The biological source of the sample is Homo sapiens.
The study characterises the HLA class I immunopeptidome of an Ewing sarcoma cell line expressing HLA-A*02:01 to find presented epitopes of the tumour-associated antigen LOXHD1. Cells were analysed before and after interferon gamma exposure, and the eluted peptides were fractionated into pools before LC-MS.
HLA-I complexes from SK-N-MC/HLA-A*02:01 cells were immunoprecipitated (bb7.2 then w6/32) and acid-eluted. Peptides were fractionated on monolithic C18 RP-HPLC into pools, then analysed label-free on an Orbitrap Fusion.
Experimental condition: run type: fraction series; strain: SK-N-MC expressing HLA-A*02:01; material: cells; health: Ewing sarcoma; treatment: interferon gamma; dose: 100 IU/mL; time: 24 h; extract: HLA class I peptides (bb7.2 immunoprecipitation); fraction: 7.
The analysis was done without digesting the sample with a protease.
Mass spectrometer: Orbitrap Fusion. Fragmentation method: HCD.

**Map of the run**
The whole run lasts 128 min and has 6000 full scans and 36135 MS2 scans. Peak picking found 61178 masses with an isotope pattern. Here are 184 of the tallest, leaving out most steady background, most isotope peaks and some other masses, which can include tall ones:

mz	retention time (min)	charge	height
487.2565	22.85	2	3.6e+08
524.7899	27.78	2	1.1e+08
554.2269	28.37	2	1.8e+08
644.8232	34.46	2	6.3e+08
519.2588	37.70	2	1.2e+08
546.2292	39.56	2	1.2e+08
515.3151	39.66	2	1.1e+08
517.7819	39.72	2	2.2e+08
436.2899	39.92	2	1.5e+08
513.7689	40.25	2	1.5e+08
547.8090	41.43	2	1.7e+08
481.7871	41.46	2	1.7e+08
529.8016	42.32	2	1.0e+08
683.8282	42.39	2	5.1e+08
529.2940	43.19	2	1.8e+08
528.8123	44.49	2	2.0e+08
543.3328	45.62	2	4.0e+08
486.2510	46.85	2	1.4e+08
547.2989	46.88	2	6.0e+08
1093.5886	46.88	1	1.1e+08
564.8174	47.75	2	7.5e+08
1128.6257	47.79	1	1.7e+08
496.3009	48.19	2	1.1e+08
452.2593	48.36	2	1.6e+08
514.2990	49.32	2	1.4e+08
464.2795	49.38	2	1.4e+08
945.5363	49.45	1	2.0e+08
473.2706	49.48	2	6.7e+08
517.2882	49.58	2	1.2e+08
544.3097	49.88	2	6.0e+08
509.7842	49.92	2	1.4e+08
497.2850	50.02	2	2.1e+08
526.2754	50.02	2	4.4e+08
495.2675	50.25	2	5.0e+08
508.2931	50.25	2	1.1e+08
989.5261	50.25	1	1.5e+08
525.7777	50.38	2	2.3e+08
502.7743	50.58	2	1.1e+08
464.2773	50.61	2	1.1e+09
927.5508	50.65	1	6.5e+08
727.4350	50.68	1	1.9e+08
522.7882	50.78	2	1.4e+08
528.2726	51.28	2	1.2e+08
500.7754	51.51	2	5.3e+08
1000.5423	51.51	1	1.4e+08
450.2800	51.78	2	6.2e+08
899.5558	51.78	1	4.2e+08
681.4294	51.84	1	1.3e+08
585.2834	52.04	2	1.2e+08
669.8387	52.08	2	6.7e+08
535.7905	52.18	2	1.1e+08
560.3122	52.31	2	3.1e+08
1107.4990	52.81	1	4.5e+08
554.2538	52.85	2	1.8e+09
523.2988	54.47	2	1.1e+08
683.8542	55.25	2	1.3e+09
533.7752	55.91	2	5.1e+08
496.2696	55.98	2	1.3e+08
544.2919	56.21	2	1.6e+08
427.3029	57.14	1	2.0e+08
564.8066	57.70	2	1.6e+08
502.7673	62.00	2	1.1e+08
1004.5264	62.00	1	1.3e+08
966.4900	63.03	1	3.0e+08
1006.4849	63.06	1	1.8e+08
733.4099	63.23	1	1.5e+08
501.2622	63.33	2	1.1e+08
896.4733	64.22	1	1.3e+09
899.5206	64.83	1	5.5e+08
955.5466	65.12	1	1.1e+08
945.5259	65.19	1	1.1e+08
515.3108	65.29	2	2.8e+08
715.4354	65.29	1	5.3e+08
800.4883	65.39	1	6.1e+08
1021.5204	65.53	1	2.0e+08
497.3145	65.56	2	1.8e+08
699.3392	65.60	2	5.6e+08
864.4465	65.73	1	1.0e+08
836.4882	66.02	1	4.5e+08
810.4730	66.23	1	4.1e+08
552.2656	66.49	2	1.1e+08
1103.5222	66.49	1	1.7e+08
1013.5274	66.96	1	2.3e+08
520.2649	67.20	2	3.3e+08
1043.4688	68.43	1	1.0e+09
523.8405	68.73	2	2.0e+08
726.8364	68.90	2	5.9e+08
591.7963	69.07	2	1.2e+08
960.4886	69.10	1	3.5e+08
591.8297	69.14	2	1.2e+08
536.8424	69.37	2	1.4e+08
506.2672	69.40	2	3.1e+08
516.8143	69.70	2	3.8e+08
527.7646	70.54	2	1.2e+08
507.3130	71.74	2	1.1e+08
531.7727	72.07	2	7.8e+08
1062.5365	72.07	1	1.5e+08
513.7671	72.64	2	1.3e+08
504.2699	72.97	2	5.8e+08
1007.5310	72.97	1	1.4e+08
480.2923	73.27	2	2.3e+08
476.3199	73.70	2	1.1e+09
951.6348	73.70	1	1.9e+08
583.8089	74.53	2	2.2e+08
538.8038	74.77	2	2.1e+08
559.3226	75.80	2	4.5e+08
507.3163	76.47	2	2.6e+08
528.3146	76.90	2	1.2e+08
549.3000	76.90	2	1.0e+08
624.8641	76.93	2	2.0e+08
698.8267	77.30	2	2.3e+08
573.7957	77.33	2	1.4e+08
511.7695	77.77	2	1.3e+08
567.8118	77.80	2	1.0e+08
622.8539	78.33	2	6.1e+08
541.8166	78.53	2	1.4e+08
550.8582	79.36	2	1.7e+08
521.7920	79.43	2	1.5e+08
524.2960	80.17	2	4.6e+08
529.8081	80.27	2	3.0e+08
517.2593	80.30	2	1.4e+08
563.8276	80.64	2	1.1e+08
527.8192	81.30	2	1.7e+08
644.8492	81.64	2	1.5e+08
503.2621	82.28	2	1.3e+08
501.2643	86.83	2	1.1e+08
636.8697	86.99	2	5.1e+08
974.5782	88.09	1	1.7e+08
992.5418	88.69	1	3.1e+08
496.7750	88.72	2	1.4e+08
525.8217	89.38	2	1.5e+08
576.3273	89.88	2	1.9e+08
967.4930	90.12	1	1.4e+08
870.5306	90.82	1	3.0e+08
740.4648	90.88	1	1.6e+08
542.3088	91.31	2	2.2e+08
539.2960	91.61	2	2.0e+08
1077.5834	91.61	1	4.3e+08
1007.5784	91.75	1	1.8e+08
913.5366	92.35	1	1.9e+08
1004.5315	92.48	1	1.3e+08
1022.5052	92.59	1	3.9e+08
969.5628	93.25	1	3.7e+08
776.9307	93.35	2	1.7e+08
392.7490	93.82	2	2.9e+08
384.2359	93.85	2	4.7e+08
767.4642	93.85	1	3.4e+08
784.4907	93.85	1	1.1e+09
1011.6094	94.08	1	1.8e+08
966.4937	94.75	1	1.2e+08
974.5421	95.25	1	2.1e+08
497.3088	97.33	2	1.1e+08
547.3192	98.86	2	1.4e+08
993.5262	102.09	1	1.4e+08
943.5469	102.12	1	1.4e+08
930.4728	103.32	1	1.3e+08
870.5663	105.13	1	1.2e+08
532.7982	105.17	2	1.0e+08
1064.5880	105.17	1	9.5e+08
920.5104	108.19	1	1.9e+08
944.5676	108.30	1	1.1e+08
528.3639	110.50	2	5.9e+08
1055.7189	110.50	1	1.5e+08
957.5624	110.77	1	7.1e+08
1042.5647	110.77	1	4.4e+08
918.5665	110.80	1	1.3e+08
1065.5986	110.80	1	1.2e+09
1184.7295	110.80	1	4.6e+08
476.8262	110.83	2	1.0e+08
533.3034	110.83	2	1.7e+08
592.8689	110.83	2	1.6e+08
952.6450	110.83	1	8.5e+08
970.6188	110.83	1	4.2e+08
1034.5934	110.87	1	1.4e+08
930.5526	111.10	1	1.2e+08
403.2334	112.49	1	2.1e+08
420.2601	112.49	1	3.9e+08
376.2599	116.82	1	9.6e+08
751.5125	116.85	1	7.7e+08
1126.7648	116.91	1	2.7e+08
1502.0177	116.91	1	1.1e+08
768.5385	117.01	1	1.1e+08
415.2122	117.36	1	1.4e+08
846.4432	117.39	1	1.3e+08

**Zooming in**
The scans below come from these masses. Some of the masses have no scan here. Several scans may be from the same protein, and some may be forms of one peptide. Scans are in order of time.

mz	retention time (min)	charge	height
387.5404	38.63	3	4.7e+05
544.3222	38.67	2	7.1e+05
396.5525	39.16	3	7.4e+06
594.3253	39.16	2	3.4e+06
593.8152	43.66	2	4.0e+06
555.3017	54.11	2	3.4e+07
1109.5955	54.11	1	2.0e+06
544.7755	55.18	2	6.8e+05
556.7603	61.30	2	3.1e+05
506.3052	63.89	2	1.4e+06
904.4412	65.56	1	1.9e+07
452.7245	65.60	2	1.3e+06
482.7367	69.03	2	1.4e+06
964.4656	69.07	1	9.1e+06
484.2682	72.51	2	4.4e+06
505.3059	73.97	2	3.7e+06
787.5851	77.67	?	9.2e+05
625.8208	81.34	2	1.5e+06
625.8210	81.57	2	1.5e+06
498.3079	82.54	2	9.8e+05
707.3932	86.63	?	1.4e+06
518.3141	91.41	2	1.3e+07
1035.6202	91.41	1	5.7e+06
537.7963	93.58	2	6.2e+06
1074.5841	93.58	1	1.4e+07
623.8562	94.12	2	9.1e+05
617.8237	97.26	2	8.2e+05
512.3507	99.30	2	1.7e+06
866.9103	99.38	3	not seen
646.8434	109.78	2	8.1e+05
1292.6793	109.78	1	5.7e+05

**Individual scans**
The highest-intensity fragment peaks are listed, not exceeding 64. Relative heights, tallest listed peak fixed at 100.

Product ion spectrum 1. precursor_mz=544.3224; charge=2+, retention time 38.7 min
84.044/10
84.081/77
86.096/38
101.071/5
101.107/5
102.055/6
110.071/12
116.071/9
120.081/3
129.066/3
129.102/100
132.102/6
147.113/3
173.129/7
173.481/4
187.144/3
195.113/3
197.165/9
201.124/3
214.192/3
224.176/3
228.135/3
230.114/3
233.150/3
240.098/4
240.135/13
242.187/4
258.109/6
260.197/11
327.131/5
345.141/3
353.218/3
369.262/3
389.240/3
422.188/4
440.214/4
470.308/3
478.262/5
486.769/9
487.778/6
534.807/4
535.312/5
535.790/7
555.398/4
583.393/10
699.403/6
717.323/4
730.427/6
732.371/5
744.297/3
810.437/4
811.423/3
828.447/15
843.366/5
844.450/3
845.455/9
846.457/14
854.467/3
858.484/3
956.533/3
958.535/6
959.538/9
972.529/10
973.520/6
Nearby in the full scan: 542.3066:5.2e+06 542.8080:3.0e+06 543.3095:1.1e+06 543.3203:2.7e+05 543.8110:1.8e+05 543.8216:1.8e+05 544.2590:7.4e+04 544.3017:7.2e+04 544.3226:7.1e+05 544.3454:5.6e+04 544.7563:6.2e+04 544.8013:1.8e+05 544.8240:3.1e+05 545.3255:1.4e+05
Proposed sequence: KIQESIEKL (prob. 0.85); else KLKEEAEKL (prob. 0.15)
Another sequence also explains some of the peaks.
Source protein: Apolipoprotein L3 (APOL3, O95236)
Ions assigned, taking the likeliest candidate:
m/z 132.102: y_1
m/z 260.197: y_2
m/z 389.240: y_3
m/z 846.457: y_7
m/z 959.538: y_8
m/z 242.187: b_2
m/z 699.403: b_6
m/z 828.447: b_7
m/z 956.533: b_8
m/z 224.176: b_2-18
m/z 353.218: b_3-17
m/z 810.437: b_7-18
m/z 811.423: b_7-17
m/z 101.107: a_1
m/z 214.192: a_2
m/z 535.312: precursor-18^2
m/z 327.131: int(QES-18)
m/z 345.141: int(QES)
m/z 84.044: Imm-E-18
m/z 84.081: Imm-K-17
m/z 86.096: Imm-L/I
m/z 101.071: Imm-Q
m/z 102.055: Imm-E

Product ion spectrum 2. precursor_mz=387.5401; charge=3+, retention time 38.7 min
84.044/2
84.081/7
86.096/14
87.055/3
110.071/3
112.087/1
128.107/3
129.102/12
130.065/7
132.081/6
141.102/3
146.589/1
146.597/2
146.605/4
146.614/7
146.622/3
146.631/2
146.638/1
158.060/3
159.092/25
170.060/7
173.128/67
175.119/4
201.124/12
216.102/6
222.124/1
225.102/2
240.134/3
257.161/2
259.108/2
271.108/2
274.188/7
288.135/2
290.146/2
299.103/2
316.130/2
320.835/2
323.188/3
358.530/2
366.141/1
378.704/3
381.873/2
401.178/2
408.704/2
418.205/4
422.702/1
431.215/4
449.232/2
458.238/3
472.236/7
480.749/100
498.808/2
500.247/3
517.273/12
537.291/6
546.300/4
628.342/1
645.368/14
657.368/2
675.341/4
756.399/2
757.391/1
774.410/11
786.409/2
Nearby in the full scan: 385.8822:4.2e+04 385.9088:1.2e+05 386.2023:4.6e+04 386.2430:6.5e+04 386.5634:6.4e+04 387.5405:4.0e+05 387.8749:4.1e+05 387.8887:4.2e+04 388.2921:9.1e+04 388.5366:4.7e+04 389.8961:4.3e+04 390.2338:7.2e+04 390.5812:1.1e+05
Proposed sequence: SLWEKQDRV (prob. 0.99)
Source protein: Focadhesin (FOCAD, Q5VW36)
Ions assigned:
m/z 274.188: y_2
m/z 517.273: y_4
m/z 645.368: y_5
m/z 323.188: y_5^2
m/z 774.410: y_6
m/z 480.749: y_7^2
m/z 320.835: y_7^3
m/z 537.291: y_8^2
m/z 358.530: y_8^3
m/z 201.124: b_2
m/z 257.161: y_2-17
m/z 500.247: y_4-17
m/z 628.342: y_5-17
m/z 756.399: y_6-18
m/z 757.391: y_6-17
m/z 378.704: y_6-18^2
m/z 472.236: y_7-17^2
m/z 173.128: a_2
m/z 288.135: int(WE-28)
m/z 316.130: int(WE)
m/z 84.044: Imm-E-18
m/z 84.081: Imm-K-17
m/z 86.096: Imm-L/I
m/z 112.087: Imm-R-17
m/z 159.092: Imm-W

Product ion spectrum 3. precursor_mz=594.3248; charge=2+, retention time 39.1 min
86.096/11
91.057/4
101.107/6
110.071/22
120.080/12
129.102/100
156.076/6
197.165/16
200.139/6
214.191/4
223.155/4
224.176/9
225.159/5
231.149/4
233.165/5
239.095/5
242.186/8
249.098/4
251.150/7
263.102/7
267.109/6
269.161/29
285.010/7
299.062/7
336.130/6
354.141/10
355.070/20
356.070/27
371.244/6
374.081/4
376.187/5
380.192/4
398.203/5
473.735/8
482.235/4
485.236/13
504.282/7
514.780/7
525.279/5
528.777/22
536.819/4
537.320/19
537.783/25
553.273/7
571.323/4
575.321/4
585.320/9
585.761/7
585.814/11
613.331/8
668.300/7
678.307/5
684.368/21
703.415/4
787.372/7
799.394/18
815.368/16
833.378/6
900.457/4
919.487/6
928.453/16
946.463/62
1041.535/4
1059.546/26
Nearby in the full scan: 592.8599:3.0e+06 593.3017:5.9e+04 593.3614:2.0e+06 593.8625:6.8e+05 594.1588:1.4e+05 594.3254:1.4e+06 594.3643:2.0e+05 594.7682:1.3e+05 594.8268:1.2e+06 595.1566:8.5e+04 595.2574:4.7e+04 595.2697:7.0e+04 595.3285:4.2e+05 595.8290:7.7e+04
Proposed sequence: KLFDAKSEHL (prob. 0.99)
Source protein: Ectopic P granules protein 5 homolog (EPG5, Q9HCE0)
Ions assigned:
m/z 269.161: y_2
m/z 398.203: y_3
m/z 485.236: y_4
m/z 613.331: y_5
m/z 684.368: y_6
m/z 799.394: y_7
m/z 946.463: y_8
m/z 473.735: y_8^2
m/z 1059.546: y_9
m/z 242.186: b_2
m/z 504.282: b_4
m/z 575.321: b_5
m/z 703.415: b_6
m/z 919.487: b_8
m/z 528.777: b_9^2
m/z 251.150: y_2-18
m/z 380.192: y_3-18
m/z 928.453: y_8-18
m/z 1041.535: y_9-18
m/z 224.176: b_2-18
m/z 225.159: b_2-17
m/z 371.244: b_3-18
m/z 101.107: a_1
m/z 214.191: a_2
m/z 585.320: precursor-18^2
m/z 585.814: precursor-17^2
m/z 200.139: int(AK)
m/z 249.098: int(EH-18)
m/z 263.102: int(FD)
m/z 267.109: int(EH)
m/z 336.130: int(SEH-18)
m/z 354.141: int(SEH)
m/z 376.187: int(LFD)
m/z 482.235: int(KSEH)
m/z 86.096: Imm-L/I
m/z 110.071: Imm-H
m/z 120.080: Imm-F

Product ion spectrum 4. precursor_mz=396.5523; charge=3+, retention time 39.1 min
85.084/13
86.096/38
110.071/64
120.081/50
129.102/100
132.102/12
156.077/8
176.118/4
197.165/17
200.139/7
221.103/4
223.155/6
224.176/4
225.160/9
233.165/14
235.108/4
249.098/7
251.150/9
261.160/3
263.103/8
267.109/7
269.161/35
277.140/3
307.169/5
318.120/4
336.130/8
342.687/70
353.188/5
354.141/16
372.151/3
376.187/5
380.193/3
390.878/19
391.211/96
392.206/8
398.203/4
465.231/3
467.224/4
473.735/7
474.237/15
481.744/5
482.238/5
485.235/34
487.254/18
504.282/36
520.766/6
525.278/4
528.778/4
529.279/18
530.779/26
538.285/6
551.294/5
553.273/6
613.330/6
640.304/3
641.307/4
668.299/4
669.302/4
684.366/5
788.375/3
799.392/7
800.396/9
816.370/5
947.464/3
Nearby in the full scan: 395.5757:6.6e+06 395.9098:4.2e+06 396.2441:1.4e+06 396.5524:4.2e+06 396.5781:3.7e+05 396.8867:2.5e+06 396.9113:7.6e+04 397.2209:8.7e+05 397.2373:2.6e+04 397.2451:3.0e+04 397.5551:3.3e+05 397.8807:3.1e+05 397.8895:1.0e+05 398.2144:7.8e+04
Same neutral mass as scan 3, in a different charge state and at about the same time. Recurring here: that scan's b_9^2, y_2, y_3, y_4, y_5, y_6, y_7 and y_8^2.
Proposed sequence: KLFDAKSEHL (prob. 0.99)
Source protein: Ectopic P granules protein 5 homolog (EPG5, Q9HCE0)
Ions assigned:
m/z 132.102: y_1
m/z 269.161: y_2
m/z 398.203: y_3
m/z 485.235: y_4
m/z 613.330: y_5
m/z 307.169: y_5^2
m/z 684.366: y_6
m/z 342.687: y_6^2
m/z 799.392: y_7
m/z 473.735: y_8^2
m/z 504.282: b_4
m/z 528.778: b_9^2
m/z 251.150: y_2-18
m/z 380.193: y_3-18
m/z 467.224: y_4-18
m/z 224.176: b_2-18
m/z 225.160: b_2-17
m/z 487.254: b_4-17
m/z 390.878: precursor-17^3
m/z 200.139: int(AK)
m/z 233.165: int(LF-28)
m/z 235.108: int(FD-28)
m/z 249.098: int(EH-18)
m/z 261.160: int(LF)
m/z 263.103: int(FD)
m/z 267.109: int(EH)
m/z 336.130: int(SEH-18)
m/z 354.141: int(SEH)
m/z 376.187: int(LFD)
m/z 482.238: int(KSEH)
m/z 86.096: Imm-L/I
m/z 110.071: Imm-H
m/z 120.081: Imm-F

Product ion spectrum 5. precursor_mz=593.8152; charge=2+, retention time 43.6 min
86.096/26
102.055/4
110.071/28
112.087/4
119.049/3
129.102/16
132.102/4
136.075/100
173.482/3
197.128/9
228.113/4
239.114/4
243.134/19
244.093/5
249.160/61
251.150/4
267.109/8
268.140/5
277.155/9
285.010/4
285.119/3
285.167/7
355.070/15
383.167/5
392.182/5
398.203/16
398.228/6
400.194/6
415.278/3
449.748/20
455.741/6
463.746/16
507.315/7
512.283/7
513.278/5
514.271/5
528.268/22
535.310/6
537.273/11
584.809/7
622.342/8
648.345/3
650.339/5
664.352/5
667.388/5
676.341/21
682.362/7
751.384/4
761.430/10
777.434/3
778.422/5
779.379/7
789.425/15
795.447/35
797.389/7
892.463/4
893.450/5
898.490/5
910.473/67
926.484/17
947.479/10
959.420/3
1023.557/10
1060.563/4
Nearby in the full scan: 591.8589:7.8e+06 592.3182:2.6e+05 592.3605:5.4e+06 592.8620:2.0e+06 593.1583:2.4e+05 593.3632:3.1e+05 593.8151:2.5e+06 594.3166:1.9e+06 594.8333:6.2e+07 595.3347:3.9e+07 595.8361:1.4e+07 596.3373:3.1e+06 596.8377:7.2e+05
Proposed sequence: YIDQRIHEL (prob. 0.99)
Source protein: ATPase PAAT (PAAT, Q9H8K7)
Ions assigned:
m/z 132.102: y_1
m/z 398.203: y_3
m/z 667.388: y_5
m/z 795.447: y_6
m/z 398.228: y_6^2
m/z 910.473: y_7
m/z 455.741: y_7^2
m/z 1023.557: y_8
m/z 512.283: y_8^2
m/z 277.155: b_2
m/z 392.182: b_3
m/z 676.341: b_5
m/z 789.425: b_6
m/z 926.484: b_7
m/z 463.746: b_7^2
m/z 528.268: b_8^2
m/z 243.134: y_2-18
m/z 777.434: y_6-18
m/z 778.422: y_6-17
m/z 892.463: y_7-18
m/z 893.450: y_7-17
m/z 249.160: a_2
m/z 648.345: a_5
m/z 761.430: a_6
m/z 898.490: a_7
m/z 584.809: precursor-18^2
m/z 239.114: int(HE-28)
m/z 244.093: int(DQ)
m/z 251.150: int(IH)
m/z 267.109: int(HE)
m/z 285.167: int(QR)
m/z 400.194: int(DQR)
m/z 513.278: int(IDQR)
m/z 535.310: int(QRIH)
m/z 86.096: Imm-L/I
m/z 102.055: Imm-E
m/z 110.071: Imm-H
m/z 112.087: Imm-R-17
m/z 136.075: Imm-Y

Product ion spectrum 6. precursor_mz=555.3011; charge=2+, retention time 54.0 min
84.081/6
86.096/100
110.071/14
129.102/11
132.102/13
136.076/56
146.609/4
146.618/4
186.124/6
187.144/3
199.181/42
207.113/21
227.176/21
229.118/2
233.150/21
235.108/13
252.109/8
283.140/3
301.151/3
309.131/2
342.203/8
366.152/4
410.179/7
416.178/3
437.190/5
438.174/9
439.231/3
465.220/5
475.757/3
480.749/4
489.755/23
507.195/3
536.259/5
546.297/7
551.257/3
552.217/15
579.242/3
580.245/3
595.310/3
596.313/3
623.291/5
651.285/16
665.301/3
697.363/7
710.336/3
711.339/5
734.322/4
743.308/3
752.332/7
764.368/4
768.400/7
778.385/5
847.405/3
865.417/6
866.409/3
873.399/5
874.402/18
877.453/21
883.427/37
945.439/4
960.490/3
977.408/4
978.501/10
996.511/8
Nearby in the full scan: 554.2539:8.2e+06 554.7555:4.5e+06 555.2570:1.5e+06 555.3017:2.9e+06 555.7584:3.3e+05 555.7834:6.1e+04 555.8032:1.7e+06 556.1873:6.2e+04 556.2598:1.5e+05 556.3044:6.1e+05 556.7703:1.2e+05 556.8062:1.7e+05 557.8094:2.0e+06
Proposed sequence: ILDAGGHNVTI (prob. 0.99)
Source protein: 26S proteasome non-ATPase regulatory subunit 1 (PSMD1, Q99460)
Ions assigned:
m/z 132.102: y_1
m/z 233.150: y_2
m/z 697.363: y_7
m/z 768.400: y_8
m/z 883.427: y_9
m/z 996.511: y_10
m/z 227.176: b_2
m/z 342.203: b_3
m/z 778.385: b_8
m/z 877.453: b_9
m/z 439.231: b_9^2
m/z 978.501: b_10
m/z 489.755: b_10^2
m/z 865.417: y_9-18
m/z 866.409: y_9-17
m/z 960.490: b_10-18
m/z 480.749: b_10-18^2
m/z 199.181: a_2
m/z 546.297: precursor-18^2
m/z 229.118: int(LD)
m/z 252.109: int(HN)
m/z 309.131: int(GHN)
m/z 366.152: int(GGHN)
m/z 86.096: Imm-L/I
m/z 110.071: Imm-H

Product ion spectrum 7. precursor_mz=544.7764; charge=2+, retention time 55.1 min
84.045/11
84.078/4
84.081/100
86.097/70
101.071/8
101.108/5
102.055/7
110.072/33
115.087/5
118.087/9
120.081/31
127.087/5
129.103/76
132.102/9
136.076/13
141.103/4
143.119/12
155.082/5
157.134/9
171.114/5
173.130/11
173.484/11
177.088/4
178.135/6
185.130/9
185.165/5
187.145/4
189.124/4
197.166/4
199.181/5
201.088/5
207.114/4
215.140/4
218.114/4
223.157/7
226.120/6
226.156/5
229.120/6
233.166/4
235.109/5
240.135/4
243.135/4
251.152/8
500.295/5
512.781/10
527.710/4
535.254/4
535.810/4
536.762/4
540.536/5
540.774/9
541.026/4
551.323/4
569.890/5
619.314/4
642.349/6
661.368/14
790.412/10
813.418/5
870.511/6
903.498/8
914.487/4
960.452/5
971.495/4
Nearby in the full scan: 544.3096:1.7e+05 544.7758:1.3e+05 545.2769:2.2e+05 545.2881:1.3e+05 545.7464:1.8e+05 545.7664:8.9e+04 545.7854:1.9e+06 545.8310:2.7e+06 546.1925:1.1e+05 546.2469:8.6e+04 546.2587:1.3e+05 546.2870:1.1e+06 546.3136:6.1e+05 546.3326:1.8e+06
Proposed sequence: KM(ox)DFKSFGL (prob. 0.99)
Source protein: Ectopic P granules protein 5 homolog (EPG5, Q9HCE0)
Ions assigned:
m/z 132.102: y_1
m/z 189.124: y_2
m/z 551.323: y_5
m/z 813.418: y_7
m/z 960.452: y_8
m/z 171.114: y_2-18
m/z 101.108: a_1
m/z 512.781: precursor-64^2
m/z 84.081: Imm-K-17
m/z 86.097: Imm-L/I
m/z 120.081: Imm-F

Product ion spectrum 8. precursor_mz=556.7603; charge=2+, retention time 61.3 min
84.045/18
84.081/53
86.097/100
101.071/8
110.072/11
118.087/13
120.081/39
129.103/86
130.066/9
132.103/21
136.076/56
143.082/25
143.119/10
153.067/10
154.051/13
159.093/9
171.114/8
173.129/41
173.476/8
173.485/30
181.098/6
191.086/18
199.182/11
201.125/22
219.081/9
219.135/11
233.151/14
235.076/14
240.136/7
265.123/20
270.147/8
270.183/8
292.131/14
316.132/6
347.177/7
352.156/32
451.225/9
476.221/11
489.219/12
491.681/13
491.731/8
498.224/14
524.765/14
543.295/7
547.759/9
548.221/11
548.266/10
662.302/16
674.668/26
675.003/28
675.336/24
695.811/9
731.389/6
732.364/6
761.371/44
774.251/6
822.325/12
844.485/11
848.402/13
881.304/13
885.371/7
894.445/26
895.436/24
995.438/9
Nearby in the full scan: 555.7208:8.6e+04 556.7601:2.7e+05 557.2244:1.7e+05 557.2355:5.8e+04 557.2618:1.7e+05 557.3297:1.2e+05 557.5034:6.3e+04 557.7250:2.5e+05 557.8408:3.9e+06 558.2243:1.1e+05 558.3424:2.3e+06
Proposed sequence: SMKEWVSM(ox)V (prob. 0.99)
Source protein: Focadhesin (FOCAD, Q5VW36)
Ions assigned:
m/z 118.087: y_1
m/z 265.123: y_2
m/z 352.156: y_3
m/z 451.225: y_4
m/z 894.445: y_7
m/z 219.081: b_2
m/z 347.177: b_3
m/z 476.221: b_4
m/z 662.302: b_5
m/z 761.371: b_6
m/z 848.402: b_7
m/z 995.438: b_8
m/z 498.224: b_8^2
m/z 201.125: y_2-64
m/z 489.219: b_8-18^2
m/z 191.086: a_2
m/z 524.765: precursor-64^2
m/z 547.759: precursor-18^2
m/z 543.295: int(KEWV)
m/z 84.045: Imm-E-18
m/z 84.081: Imm-K-17
m/z 159.093: Imm-W
m/z 548.266: precursor-18^2 isotope

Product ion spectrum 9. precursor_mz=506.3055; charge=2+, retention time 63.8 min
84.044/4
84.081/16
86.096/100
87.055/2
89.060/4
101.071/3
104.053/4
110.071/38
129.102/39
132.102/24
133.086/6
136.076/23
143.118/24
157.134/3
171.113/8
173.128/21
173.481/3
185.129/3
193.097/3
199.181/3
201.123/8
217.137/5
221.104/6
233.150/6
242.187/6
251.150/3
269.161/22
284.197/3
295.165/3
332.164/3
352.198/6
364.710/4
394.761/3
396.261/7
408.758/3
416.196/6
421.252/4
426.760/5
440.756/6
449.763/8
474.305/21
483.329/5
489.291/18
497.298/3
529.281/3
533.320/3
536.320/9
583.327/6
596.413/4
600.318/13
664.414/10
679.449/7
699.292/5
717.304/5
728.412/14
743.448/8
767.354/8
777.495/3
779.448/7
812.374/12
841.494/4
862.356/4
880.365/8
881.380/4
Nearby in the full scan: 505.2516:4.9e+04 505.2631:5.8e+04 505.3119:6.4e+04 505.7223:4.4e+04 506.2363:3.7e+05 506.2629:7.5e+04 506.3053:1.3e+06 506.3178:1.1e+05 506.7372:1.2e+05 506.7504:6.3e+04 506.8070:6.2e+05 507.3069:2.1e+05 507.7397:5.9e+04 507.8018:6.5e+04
Proposed sequence: GLIKAIM(ox)HL (prob. 0.99)
Source protein: Focadhesin (FOCAD, Q5VW36)
Ions assigned:
m/z 132.102: y_1
m/z 269.161: y_2
m/z 416.196: y_3
m/z 529.281: y_4
m/z 600.318: y_5
m/z 728.412: y_6
m/z 364.710: y_6^2
m/z 841.494: y_7
m/z 421.252: y_7^2
m/z 171.113: b_2
m/z 284.197: b_3
m/z 483.329: b_5
m/z 596.413: b_6
m/z 743.448: b_7
m/z 440.756: b_8^2
m/z 251.150: y_2-18
m/z 352.198: y_3-64
m/z 536.320: y_5-64
m/z 664.414: y_6-64
m/z 777.495: y_7-64
m/z 679.449: b_7-64
m/z 143.118: a_2
m/z 474.305: precursor-64^2
m/z 497.298: precursor-18^2
m/z 157.134: int(AI-28)
m/z 185.129: int(AI)
m/z 242.187: int(IK)
m/z 332.164: int(AIM(ox))
m/z 84.081: Imm-K-17
m/z 86.096: Imm-L/I
m/z 104.053: Imm-M
m/z 110.071: Imm-H

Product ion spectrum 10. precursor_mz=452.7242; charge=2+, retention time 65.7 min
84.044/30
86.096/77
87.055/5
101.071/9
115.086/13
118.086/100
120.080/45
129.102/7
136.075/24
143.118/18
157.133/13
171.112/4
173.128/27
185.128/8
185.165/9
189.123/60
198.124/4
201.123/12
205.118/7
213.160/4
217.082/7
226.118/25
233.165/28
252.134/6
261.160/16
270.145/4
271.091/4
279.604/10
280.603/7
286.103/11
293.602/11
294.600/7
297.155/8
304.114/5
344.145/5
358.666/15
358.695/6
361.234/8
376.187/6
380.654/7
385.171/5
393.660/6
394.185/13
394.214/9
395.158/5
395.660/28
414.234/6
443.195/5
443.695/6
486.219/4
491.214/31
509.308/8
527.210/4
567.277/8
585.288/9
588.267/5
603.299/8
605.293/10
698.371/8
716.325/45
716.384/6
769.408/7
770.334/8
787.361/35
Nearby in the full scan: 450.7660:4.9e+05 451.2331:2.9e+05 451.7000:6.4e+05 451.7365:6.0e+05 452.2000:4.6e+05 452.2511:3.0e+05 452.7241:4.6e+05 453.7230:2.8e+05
Proposed sequence: FLDDPQAV (prob. 0.98)
Source protein: 26S proteasome non-ATPase regulatory subunit 1 (PSMD1, Q99460)
Ions assigned:
m/z 118.086: y_1
m/z 189.123: y_2
m/z 414.234: y_4
m/z 261.160: b_2
m/z 376.187: b_3
m/z 491.214: b_4
m/z 588.267: b_5
m/z 716.325: b_6
m/z 787.361: b_7
m/z 171.112: y_2-18
m/z 770.334: b_7-17
m/z 233.165: a_2
m/z 198.124: int(PQ-28)
m/z 226.118: int(PQ)
m/z 297.155: int(PQA)
m/z 344.145: int(LDD)
m/z 84.044: Imm-Q-17
m/z 86.096: Imm-L/I
m/z 101.071: Imm-Q
m/z 120.080: Imm-F

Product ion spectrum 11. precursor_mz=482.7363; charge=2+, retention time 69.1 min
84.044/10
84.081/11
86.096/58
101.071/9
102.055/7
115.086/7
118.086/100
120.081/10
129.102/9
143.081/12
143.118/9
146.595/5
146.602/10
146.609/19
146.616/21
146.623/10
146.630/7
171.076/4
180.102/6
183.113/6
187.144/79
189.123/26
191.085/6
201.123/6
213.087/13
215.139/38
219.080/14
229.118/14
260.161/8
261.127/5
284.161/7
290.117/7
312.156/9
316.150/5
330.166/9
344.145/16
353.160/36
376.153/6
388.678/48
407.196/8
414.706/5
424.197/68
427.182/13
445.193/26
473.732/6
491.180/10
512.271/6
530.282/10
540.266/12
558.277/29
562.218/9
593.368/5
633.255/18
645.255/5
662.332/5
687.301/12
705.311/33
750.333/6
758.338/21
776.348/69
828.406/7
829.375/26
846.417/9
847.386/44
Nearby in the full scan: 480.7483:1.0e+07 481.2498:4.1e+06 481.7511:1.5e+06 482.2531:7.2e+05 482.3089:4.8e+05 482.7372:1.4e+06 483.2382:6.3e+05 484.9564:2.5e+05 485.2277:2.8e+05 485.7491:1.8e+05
Proposed sequence: TLDDIM(ox)AAV (prob. 0.99)
Source protein: Ankyrin repeat domain-containing protein 17 (ANKRD17, O75179)
Ions assigned:
m/z 118.086: y_1
m/z 189.123: y_2
m/z 260.161: y_3
m/z 407.196: y_4
m/z 750.333: y_7
m/z 215.139: b_2
m/z 330.166: b_3
m/z 445.193: b_4
m/z 558.277: b_5
m/z 705.311: b_6
m/z 776.348: b_7
m/z 847.386: b_8
m/z 312.156: b_3-18
m/z 427.182: b_4-18
m/z 540.266: b_5-18
m/z 687.301: b_6-18
m/z 758.338: b_7-18
m/z 829.375: b_8-18
m/z 187.144: a_2
m/z 530.282: a_5
m/z 473.732: precursor-18^2
m/z 115.086: int(AA-28)
m/z 143.081: int(AA)
m/z 191.085: int(M(ox)A-28)
m/z 201.123: int(LD-28)
m/z 219.080: int(M(ox)A)
m/z 229.118: int(LD)
m/z 261.127: int(IM(ox))
m/z 290.117: int(M(ox)AA)
m/z 344.145: int(LDD)
m/z 376.153: int(DIM(ox))
m/z 491.180: int(DDIM(ox))
m/z 86.096: Imm-L/I

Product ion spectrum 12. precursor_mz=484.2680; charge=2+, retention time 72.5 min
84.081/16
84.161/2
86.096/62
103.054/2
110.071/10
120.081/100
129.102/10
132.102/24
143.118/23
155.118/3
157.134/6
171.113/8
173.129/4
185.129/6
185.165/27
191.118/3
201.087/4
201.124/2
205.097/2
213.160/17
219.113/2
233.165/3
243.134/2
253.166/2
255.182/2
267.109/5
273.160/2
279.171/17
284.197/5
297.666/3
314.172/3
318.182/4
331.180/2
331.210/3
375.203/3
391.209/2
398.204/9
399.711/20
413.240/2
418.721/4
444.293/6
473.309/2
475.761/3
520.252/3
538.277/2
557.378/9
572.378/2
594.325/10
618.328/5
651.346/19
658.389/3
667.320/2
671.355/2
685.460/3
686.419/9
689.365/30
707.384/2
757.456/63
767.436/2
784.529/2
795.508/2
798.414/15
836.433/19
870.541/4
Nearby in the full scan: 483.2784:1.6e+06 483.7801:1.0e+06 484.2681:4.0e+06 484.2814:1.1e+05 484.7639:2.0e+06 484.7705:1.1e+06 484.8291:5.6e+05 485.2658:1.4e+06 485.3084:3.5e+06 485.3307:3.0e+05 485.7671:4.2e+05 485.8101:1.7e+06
Proposed sequence: KMASSLAFL (prob. 0.90); else GLKMASTFI (prob. 0.10)
Another sequence also explains some of the peaks.
Source protein: Butyrophilin subfamily 3 member A2 (BTN3A2, P78410) (or a close relative)
Ions assigned, taking the likeliest candidate:
m/z 132.102: y_1
m/z 279.171: y_2
m/z 331.180: b_3
m/z 618.328: b_6
m/z 689.365: b_7
m/z 836.433: b_8
m/z 418.721: b_8^2
m/z 671.355: b_7-18
m/z 173.129: int(SL-28)
m/z 191.118: int(AF-28)
m/z 201.124: int(SL)
m/z 219.113: int(AF)
m/z 84.081: Imm-K-17
m/z 86.096: Imm-L/I
m/z 120.081: Imm-F
Probably co-isolated: ALVLVLNKV (2+, m/z 484.83): b_2 185.129, b_3 284.197, y_4 473.309, y_5 572.378, y_6 685.460, y_7 784.529

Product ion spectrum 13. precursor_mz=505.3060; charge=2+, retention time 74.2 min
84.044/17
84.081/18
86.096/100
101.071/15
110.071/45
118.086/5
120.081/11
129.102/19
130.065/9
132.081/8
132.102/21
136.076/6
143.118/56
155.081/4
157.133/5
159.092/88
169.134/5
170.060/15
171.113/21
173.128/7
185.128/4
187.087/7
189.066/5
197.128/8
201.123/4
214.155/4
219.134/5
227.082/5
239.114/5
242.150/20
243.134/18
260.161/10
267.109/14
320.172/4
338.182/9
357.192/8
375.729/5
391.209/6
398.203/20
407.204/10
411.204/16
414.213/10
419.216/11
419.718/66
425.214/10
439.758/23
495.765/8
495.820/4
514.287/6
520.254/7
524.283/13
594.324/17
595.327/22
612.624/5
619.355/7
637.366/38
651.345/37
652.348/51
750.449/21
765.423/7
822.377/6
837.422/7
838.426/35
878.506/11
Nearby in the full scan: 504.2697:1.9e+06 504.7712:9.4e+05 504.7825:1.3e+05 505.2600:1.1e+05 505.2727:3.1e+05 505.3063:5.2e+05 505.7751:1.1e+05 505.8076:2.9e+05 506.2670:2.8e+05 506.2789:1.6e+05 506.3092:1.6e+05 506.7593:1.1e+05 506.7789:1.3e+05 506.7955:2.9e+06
Proposed sequence: SLHSVIIQL (prob. 0.99)
Source protein: Ectopic P granules protein 5 homolog (EPG5, Q9HCE0)
Ions assigned:
m/z 132.102: y_1
m/z 260.161: y_2
m/z 201.123: b_2
m/z 338.182: b_3
m/z 425.214: b_4
m/z 524.283: b_5
m/z 637.366: b_6
m/z 750.449: b_7
m/z 375.729: b_7^2
m/z 878.506: b_8
m/z 439.758: b_8^2
m/z 242.150: y_2-18
m/z 243.134: y_2-17
m/z 320.172: b_3-18
m/z 407.204: b_4-18
m/z 619.355: b_6-18
m/z 173.128: a_2
m/z 84.044: Imm-Q-17
m/z 86.096: Imm-L/I
m/z 101.071: Imm-Q
m/z 110.071: Imm-H
Probably co-isolated: GLWGPVHEL (2+, m/z 504.27): b_2 171.113, b_3 357.192, y_3 398.203, b_4 414.213, y_5 594.324, y_6 651.345, y_7 837.422

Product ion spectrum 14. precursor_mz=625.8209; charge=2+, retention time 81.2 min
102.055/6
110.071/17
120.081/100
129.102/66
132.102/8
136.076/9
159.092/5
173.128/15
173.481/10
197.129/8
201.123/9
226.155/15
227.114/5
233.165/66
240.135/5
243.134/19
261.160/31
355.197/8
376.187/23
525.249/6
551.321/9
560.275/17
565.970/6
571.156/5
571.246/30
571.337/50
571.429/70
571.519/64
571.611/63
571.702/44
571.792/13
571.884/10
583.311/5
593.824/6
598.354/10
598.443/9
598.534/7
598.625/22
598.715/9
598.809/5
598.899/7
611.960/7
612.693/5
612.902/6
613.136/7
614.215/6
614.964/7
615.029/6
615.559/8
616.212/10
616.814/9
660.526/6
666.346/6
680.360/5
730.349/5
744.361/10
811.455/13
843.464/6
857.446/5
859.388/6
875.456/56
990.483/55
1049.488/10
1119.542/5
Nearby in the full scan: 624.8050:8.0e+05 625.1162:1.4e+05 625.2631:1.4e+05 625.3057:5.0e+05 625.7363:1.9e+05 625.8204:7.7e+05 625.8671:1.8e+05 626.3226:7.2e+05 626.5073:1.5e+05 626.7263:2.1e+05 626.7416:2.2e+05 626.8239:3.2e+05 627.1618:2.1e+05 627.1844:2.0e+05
Proposed sequence: FLDPKELM(ox)EL (prob. 0.99)
Source protein: Lymphoid-specific helicase (HELLS, Q9NRZ9)
Ions assigned:
m/z 132.102: y_1
m/z 875.456: y_7
m/z 261.160: b_2
m/z 376.187: b_3
m/z 843.464: b_7
m/z 1119.542: b_9
m/z 560.275: b_9^2
m/z 243.134: y_2-18
m/z 811.455: y_7-64
m/z 857.446: y_7-18
m/z 233.165: a_2
m/z 593.824: precursor-64^2
m/z 616.814: precursor-18^2
m/z 355.197: int(PKE)
m/z 744.361: int(PKELM(ox)E)
m/z 102.055: Imm-E
m/z 120.081: Imm-F

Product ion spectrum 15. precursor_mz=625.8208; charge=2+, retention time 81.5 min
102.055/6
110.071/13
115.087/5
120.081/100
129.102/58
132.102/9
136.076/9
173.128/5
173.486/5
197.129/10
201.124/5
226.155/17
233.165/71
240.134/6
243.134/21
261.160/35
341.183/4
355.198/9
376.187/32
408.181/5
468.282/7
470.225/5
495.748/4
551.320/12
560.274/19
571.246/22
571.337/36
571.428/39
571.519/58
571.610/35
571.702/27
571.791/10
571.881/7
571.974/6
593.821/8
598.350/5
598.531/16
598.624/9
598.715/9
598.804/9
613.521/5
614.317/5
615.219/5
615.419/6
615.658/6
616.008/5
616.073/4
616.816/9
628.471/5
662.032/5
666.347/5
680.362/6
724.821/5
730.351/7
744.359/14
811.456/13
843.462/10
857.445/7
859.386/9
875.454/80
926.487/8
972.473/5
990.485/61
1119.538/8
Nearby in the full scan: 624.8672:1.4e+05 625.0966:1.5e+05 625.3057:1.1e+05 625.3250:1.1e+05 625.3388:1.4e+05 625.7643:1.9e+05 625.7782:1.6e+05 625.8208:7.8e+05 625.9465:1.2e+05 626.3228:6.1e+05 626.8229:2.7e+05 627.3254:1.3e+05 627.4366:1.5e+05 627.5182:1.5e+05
The same precursor as scan 14 and at about the same time. Recurring here: scan 14's b_2, b_3, b_7, b_9, b_9^2, y_1 and y_7.
Proposed sequence: FLDPKELM(ox)EL (prob. 0.99)
Source protein: Lymphoid-specific helicase (HELLS, Q9NRZ9)
Ions assigned:
m/z 132.102: y_1
m/z 408.181: y_3
m/z 875.454: y_7
m/z 261.160: b_2
m/z 376.187: b_3
m/z 843.462: b_7
m/z 495.748: b_8^2
m/z 1119.538: b_9
m/z 560.274: b_9^2
m/z 243.134: y_2-18
m/z 811.456: y_7-64
m/z 857.445: y_7-18
m/z 926.487: y_8-64
m/z 233.165: a_2
m/z 593.821: precursor-64^2
m/z 616.816: precursor-18^2
m/z 226.155: int(PK)
m/z 341.183: int(DPK)
m/z 355.198: int(PKE)
m/z 468.282: int(PKEL)
m/z 470.225: int(DPKE)
m/z 744.359: int(PKELM(ox)E)
m/z 102.055: Imm-E
m/z 120.081: Imm-F

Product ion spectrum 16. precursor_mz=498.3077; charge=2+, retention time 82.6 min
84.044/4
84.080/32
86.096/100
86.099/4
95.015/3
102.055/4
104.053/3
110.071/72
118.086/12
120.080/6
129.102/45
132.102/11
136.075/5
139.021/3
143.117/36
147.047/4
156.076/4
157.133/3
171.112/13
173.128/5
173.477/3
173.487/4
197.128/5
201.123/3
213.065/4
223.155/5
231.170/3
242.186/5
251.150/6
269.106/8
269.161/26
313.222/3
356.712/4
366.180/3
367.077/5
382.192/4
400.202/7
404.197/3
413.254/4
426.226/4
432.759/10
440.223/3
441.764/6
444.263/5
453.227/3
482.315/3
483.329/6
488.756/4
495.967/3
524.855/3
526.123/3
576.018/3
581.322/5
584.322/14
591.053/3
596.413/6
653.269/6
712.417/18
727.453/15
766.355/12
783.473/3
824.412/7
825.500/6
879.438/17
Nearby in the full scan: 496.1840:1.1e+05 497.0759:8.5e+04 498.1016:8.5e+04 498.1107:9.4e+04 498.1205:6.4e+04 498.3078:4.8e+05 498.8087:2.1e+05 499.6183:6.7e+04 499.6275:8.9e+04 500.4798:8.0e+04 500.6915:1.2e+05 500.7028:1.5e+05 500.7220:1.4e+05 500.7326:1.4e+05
Compared with scan 9, this peptide measures about 16.00 Da lighter. The peaks in common include that scan's b_2, b_5, b_6, y_1 and y_2. Moved by the same mass, divided by the ion's charge: that scan's b_7 to 727.453, b_8^2 to 432.759, y_3 to 400.202, y_5 to 584.322, y_6 to 712.417.
Proposed sequence: GLIKAIMHL (prob. 0.99)
Source protein: Focadhesin (FOCAD, Q5VW36)
Ions assigned:
m/z 132.102: y_1
m/z 269.161: y_2
m/z 400.202: y_3
m/z 584.322: y_5
m/z 712.417: y_6
m/z 356.712: y_6^2
m/z 825.500: y_7
m/z 413.254: y_7^2
m/z 171.112: b_2
m/z 483.329: b_5
m/z 596.413: b_6
m/z 727.453: b_7
m/z 432.759: b_8^2
m/z 251.150: y_2-18
m/z 382.192: y_3-18
m/z 143.117: a_2
m/z 242.186: int(IK)
m/z 269.106: int(MH)
m/z 313.222: int(IKA)
m/z 444.263: int(KAIM)
m/z 453.227: int(AIMH)
m/z 84.080: Imm-K-17
m/z 86.096: Imm-L/I
m/z 104.053: Imm-M
m/z 110.071: Imm-H

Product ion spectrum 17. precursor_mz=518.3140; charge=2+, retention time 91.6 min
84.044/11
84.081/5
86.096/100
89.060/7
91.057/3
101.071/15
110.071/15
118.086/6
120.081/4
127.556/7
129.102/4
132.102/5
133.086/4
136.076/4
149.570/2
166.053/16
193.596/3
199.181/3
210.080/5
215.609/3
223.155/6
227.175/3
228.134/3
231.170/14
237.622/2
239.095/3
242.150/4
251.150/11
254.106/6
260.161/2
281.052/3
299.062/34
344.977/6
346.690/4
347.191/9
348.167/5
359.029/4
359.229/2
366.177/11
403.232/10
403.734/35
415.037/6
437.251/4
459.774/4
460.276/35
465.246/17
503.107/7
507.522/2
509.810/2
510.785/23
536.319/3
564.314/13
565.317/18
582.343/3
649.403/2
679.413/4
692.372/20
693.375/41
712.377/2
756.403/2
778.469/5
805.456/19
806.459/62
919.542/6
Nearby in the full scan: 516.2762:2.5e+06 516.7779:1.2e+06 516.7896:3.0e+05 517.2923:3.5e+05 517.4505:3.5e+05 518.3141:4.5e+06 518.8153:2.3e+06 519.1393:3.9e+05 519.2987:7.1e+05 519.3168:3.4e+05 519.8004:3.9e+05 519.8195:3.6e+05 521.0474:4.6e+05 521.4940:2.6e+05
Proposed sequence: HLDVVQLLV (prob. 0.99)
Source protein: Ankyrin repeat domain-containing protein 17 (ANKRD17, O75179)
Ions assigned:
m/z 118.086: y_1
m/z 231.170: y_2
m/z 251.150: b_2
m/z 366.177: b_3
m/z 465.246: b_4
m/z 564.314: b_5
m/z 692.372: b_6
m/z 346.690: b_6^2
m/z 805.456: b_7
m/z 403.232: b_7^2
m/z 459.774: b_8^2
m/z 348.167: b_3-18
m/z 223.155: a_2
m/z 437.251: a_4
m/z 536.319: a_5
m/z 84.044: Imm-Q-17
m/z 86.096: Imm-L/I
m/z 101.071: Imm-Q
m/z 110.071: Imm-H

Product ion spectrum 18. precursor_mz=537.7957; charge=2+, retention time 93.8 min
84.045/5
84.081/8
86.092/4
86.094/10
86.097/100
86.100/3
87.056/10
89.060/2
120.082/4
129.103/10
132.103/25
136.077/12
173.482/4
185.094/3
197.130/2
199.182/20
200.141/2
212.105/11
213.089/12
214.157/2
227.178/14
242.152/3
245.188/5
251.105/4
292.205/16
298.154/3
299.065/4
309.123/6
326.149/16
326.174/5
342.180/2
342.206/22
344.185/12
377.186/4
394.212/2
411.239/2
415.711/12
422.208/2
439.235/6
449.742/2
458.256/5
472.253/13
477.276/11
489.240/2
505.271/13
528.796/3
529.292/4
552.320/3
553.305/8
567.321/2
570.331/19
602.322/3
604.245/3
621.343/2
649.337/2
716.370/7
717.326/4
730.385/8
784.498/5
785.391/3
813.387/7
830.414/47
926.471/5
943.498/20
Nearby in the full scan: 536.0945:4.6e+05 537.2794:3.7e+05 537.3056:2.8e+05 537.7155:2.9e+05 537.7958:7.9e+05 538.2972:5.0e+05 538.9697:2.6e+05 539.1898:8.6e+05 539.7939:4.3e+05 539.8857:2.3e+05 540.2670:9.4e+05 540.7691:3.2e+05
Proposed sequence: LLDYPNNLL (prob. 0.99)
Source protein: Ankyrin repeat domain-containing protein 17 (ANKRD17, O75179)
Ions assigned:
m/z 132.103: y_1
m/z 245.188: y_2
m/z 570.331: y_5
m/z 227.178: b_2
m/z 342.206: b_3
m/z 505.271: b_4
m/z 602.322: b_5
m/z 716.370: b_6
m/z 830.414: b_7
m/z 943.498: b_8
m/z 553.305: y_5-17
m/z 813.387: b_7-17
m/z 926.471: b_8-17
m/z 199.182: a_2
m/z 477.276: a_4
m/z 528.796: precursor-18^2
m/z 529.292: precursor-17^2
m/z 212.105: int(PN)
m/z 326.149: int(PNN)
m/z 342.180: int(NNL)
m/z 439.235: int(PNNL)
m/z 489.240: int(LDYP)
m/z 86.097: Imm-L/I
m/z 87.056: Imm-N
m/z 136.077: Imm-Y

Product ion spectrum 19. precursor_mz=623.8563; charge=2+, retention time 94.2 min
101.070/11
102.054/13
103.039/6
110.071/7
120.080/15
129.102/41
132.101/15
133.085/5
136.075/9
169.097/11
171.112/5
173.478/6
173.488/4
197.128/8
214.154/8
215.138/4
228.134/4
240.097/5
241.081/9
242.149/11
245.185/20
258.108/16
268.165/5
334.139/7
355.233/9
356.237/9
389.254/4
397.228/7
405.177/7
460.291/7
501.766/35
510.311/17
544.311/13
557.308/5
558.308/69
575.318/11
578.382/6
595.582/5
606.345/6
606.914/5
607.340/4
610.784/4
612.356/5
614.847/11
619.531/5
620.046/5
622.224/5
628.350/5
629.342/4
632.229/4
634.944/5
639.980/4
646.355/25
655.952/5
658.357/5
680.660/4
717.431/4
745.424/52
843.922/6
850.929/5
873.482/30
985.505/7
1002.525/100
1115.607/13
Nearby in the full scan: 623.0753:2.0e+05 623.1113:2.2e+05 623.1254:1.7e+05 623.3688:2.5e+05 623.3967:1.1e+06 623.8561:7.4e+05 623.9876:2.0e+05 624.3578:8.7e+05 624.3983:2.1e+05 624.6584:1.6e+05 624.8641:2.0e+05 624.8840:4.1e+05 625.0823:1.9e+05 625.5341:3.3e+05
Proposed sequence: KLFADAVQELL (prob. 0.99)
Source protein: DNA replication licensing factor MCM7 (MCM7, P33993)
Ions assigned:
m/z 132.101: y_1
m/z 245.185: y_2
m/z 389.254: b_3
m/z 460.291: b_4
m/z 575.318: b_5
m/z 646.355: b_6
m/z 745.424: b_7
m/z 873.482: b_8
m/z 1002.525: b_9
m/z 501.766: b_9^2
m/z 1115.607: b_10
m/z 558.308: b_10^2
m/z 557.308: b_5-18
m/z 628.350: b_6-18
m/z 985.505: b_9-17
m/z 717.431: a_7
m/z 614.847: precursor-18^2
m/z 171.112: int(AV)
m/z 228.134: int(VQ)
m/z 240.097: int(QE-18)
m/z 258.108: int(QE)
m/z 334.139: int(FAD)
m/z 405.177: int(FADA)
m/z 101.070: Imm-Q
m/z 102.054: Imm-E
m/z 120.080: Imm-F

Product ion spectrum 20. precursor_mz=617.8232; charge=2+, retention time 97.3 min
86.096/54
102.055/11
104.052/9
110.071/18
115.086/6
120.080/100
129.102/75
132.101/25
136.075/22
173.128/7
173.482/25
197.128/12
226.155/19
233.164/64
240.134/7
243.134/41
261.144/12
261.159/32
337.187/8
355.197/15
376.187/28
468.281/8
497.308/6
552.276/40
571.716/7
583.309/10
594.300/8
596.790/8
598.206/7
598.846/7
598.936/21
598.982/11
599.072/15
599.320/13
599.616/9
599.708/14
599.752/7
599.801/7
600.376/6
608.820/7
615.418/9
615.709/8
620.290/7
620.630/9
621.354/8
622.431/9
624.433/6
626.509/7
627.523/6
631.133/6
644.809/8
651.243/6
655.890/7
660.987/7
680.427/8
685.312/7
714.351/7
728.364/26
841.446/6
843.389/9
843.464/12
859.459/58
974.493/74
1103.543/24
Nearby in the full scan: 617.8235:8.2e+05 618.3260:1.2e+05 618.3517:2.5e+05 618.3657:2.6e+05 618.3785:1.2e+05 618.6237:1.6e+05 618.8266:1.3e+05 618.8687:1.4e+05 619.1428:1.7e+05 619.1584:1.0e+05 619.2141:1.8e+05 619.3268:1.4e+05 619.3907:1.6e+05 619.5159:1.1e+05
Against scan 15, the neutral mass is about 16.00 Da lighter. Shared peaks include scan 15's b_2, b_3, b_7 and y_1. Moved by the same mass, divided by the ion's charge: that scan's b_9 to 1103.543, b_9^2 to 552.276, y_7 to 859.459.
Proposed sequence: FLDPKELMEL (prob. 0.99)
Source protein: Lymphoid-specific helicase (HELLS, Q9NRZ9)
Ions assigned:
m/z 132.101: y_1
m/z 261.144: y_2
m/z 859.459: y_7
m/z 261.159: b_2
m/z 376.187: b_3
m/z 843.464: b_7
m/z 974.493: b_8
m/z 1103.543: b_9
m/z 552.276: b_9^2
m/z 243.134: y_2-18
m/z 841.446: y_7-18
m/z 233.164: a_2
m/z 608.820: precursor-18^2
m/z 226.155: int(PK)
m/z 337.187: int(PKE-18)
m/z 355.197: int(PKE)
m/z 468.281: int(PKEL)
m/z 599.320: int(PKELM)
m/z 728.364: int(PKELME)
m/z 86.096: Imm-L/I
m/z 102.055: Imm-E
m/z 104.052: Imm-M
m/z 120.080: Imm-F

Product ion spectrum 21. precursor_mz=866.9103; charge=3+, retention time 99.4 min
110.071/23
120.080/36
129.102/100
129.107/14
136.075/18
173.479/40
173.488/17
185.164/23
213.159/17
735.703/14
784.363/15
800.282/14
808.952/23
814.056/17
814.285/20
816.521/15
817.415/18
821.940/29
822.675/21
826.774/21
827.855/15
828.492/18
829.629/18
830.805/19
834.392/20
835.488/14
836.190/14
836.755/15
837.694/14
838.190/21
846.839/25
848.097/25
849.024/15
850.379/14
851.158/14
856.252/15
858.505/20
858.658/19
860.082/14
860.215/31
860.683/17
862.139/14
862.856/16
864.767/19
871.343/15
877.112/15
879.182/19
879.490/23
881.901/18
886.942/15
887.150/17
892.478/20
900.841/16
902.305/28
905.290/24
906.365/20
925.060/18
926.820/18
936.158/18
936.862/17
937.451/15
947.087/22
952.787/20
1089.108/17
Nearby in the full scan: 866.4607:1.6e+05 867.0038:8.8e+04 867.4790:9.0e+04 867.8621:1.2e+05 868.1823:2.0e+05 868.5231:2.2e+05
Proposed sequence: no confident match

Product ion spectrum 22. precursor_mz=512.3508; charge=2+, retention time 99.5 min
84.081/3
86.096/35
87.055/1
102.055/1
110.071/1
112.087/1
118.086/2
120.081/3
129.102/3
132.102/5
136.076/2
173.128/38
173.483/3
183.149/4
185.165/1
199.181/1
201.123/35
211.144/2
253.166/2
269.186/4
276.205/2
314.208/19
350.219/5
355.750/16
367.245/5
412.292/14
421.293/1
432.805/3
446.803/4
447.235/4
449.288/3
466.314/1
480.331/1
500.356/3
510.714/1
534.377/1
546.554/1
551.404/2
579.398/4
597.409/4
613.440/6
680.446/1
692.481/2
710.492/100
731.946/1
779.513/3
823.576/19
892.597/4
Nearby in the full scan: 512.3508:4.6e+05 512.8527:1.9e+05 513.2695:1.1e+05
Proposed sequence: SILPVILRL (prob. 0.85)
Ions assigned:
m/z 132.102: y_1
m/z 613.440: y_5
m/z 710.492: y_6
m/z 355.750: y_6^2
m/z 823.576: y_7
m/z 412.292: y_7^2
m/z 201.123: b_2
m/z 314.208: b_3
m/z 892.597: b_8
m/z 446.803: b_8^2
m/z 173.128: a_2
m/z 183.149: int(LP-28)
m/z 211.144: int(LP)
m/z 579.398: int(PVILR)
m/z 86.096: Imm-L/I
m/z 112.087: Imm-R-17

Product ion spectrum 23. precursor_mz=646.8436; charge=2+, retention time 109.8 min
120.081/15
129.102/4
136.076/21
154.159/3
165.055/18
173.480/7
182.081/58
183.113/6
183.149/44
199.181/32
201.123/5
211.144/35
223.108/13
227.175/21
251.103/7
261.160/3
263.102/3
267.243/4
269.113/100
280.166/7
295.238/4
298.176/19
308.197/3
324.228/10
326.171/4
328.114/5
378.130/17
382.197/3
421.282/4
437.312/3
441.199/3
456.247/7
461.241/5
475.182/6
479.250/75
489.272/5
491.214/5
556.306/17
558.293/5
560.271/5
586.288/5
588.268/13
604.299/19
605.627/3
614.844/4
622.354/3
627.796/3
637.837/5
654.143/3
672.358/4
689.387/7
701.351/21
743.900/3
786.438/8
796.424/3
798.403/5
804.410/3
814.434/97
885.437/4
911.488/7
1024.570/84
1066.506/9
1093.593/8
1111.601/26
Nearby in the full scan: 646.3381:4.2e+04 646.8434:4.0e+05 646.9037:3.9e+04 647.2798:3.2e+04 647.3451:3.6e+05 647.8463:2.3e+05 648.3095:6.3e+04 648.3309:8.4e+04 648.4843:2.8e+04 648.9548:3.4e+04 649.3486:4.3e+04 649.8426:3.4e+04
Proposed sequence: IIFDDPLPISY (prob. 0.99)
Source protein: Ankyrin repeat domain-containing protein 17 (ANKRD17, O75179)
Ions assigned:
m/z 182.081: y_1
m/z 269.113: y_2
m/z 382.197: y_3
m/z 479.250: y_4
m/z 689.387: y_6
m/z 804.410: y_7
m/z 1066.506: y_9
m/z 227.175: b_2
m/z 489.272: b_4
m/z 604.299: b_5
m/z 701.351: b_6
m/z 814.434: b_7
m/z 911.488: b_8
m/z 1024.570: b_9
m/z 1111.601: b_10
m/z 251.103: y_2-18
m/z 461.241: y_4-18
m/z 586.288: b_5-18
m/z 796.424: b_7-18
m/z 1093.593: b_10-18
m/z 199.181: a_2
m/z 786.438: a_7
m/z 637.837: precursor-18^2
m/z 183.113: int(IS-18)
m/z 183.149: int(PL-28)
m/z 201.123: int(IS)
m/z 211.144: int(PL)
m/z 261.160: int(IF)
m/z 263.102: int(FD)
m/z 280.166: int(PIS-18)
m/z 298.176: int(PIS)
m/z 308.197: int(PLP)
m/z 324.228: int(LPI)
m/z 326.171: int(DPL)
m/z 328.114: int(DDP)
m/z 378.130: int(FDD)
m/z 421.282: int(PLPI)
m/z 441.199: int(DDPL)
m/z 475.182: int(FDDP)
m/z 491.214: int(IFDD)
m/z 120.081: Imm-F
m/z 136.076: Imm-Y

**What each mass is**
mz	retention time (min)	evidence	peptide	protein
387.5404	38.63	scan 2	SLWEKQDRV	FOCAD
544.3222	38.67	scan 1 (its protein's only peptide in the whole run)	KIQESIEKL	APOL3 (rests on one peptide)
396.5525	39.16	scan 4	KLFDAKSEHL	EPG5
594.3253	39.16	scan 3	KLFDAKSEHL	EPG5
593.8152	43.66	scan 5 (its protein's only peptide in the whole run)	YIDQRIHEL	PAAT (rests on one peptide)
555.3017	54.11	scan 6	ILDAGGHNVTI	PSMD1
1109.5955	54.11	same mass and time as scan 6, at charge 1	ILDAGGHNVTI	PSMD1
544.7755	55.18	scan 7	KM(ox)DFKSFGL	EPG5
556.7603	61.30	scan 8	SMKEWVSM(ox)V	FOCAD
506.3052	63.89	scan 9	GLIKAIM(ox)HL	FOCAD
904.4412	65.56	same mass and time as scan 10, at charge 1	FLDDPQAV	PSMD1
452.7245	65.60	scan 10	FLDDPQAV	PSMD1
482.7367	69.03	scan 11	TLDDIM(ox)AAV	ANKRD17
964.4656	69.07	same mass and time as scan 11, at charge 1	TLDDIM(ox)AAV	ANKRD17
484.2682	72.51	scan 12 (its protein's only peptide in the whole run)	KMASSLAFL	BTN3A2 (or a close relative) (rests on one peptide)
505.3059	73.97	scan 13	SLHSVIIQL	EPG5
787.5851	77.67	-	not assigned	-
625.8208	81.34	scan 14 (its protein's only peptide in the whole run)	FLDPKELM(ox)EL	HELLS (rests on one peptide)
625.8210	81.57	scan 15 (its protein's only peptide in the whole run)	FLDPKELM(ox)EL	HELLS (rests on one peptide)
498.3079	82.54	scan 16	GLIKAIMHL	FOCAD
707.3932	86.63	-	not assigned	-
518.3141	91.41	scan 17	HLDVVQLLV	ANKRD17
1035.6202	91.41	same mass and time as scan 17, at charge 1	HLDVVQLLV	ANKRD17
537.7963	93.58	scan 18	LLDYPNNLL	ANKRD17
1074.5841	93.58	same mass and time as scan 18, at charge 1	LLDYPNNLL	ANKRD17
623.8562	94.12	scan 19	KLFADAVQELL	MCM7
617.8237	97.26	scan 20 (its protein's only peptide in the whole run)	FLDPKELMEL	HELLS (rests on one peptide)
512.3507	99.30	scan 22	SILPVILRL	-
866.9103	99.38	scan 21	not assigned	-
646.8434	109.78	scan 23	IIFDDPLPISY	ANKRD17
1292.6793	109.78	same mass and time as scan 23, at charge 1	IIFDDPLPISY	ANKRD17

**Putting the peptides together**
- Scans 2, 8, 9 and 16: 3 peptides of Focadhesin (FOCAD, Q5VW36). These scans cover residues 100-108, 549-557 and 994-1002 of its 1801 residues.
- Scans 3, 4, 7 and 13: 3 peptides of Ectopic P granules protein 5 homolog (EPG5, Q9HCE0). These scans cover residues 366-375, 1908-1916 and 1960-1968 of its 2579 residues.
- Scans 6 and 10: 2 peptides of 26S proteasome non-ATPase regulatory subunit 1 (PSMD1, Q99460). These scans cover residues 222-229 and 736-746 of its 953 residues.
- Scans 11, 17, 18 and 23: 4 peptides of Ankyrin repeat domain-containing protein 17 (ANKRD17, O75179). These scans cover residues 716-724, 1022-1030, 1365-1373 and 1583-1593 of its 2603 residues.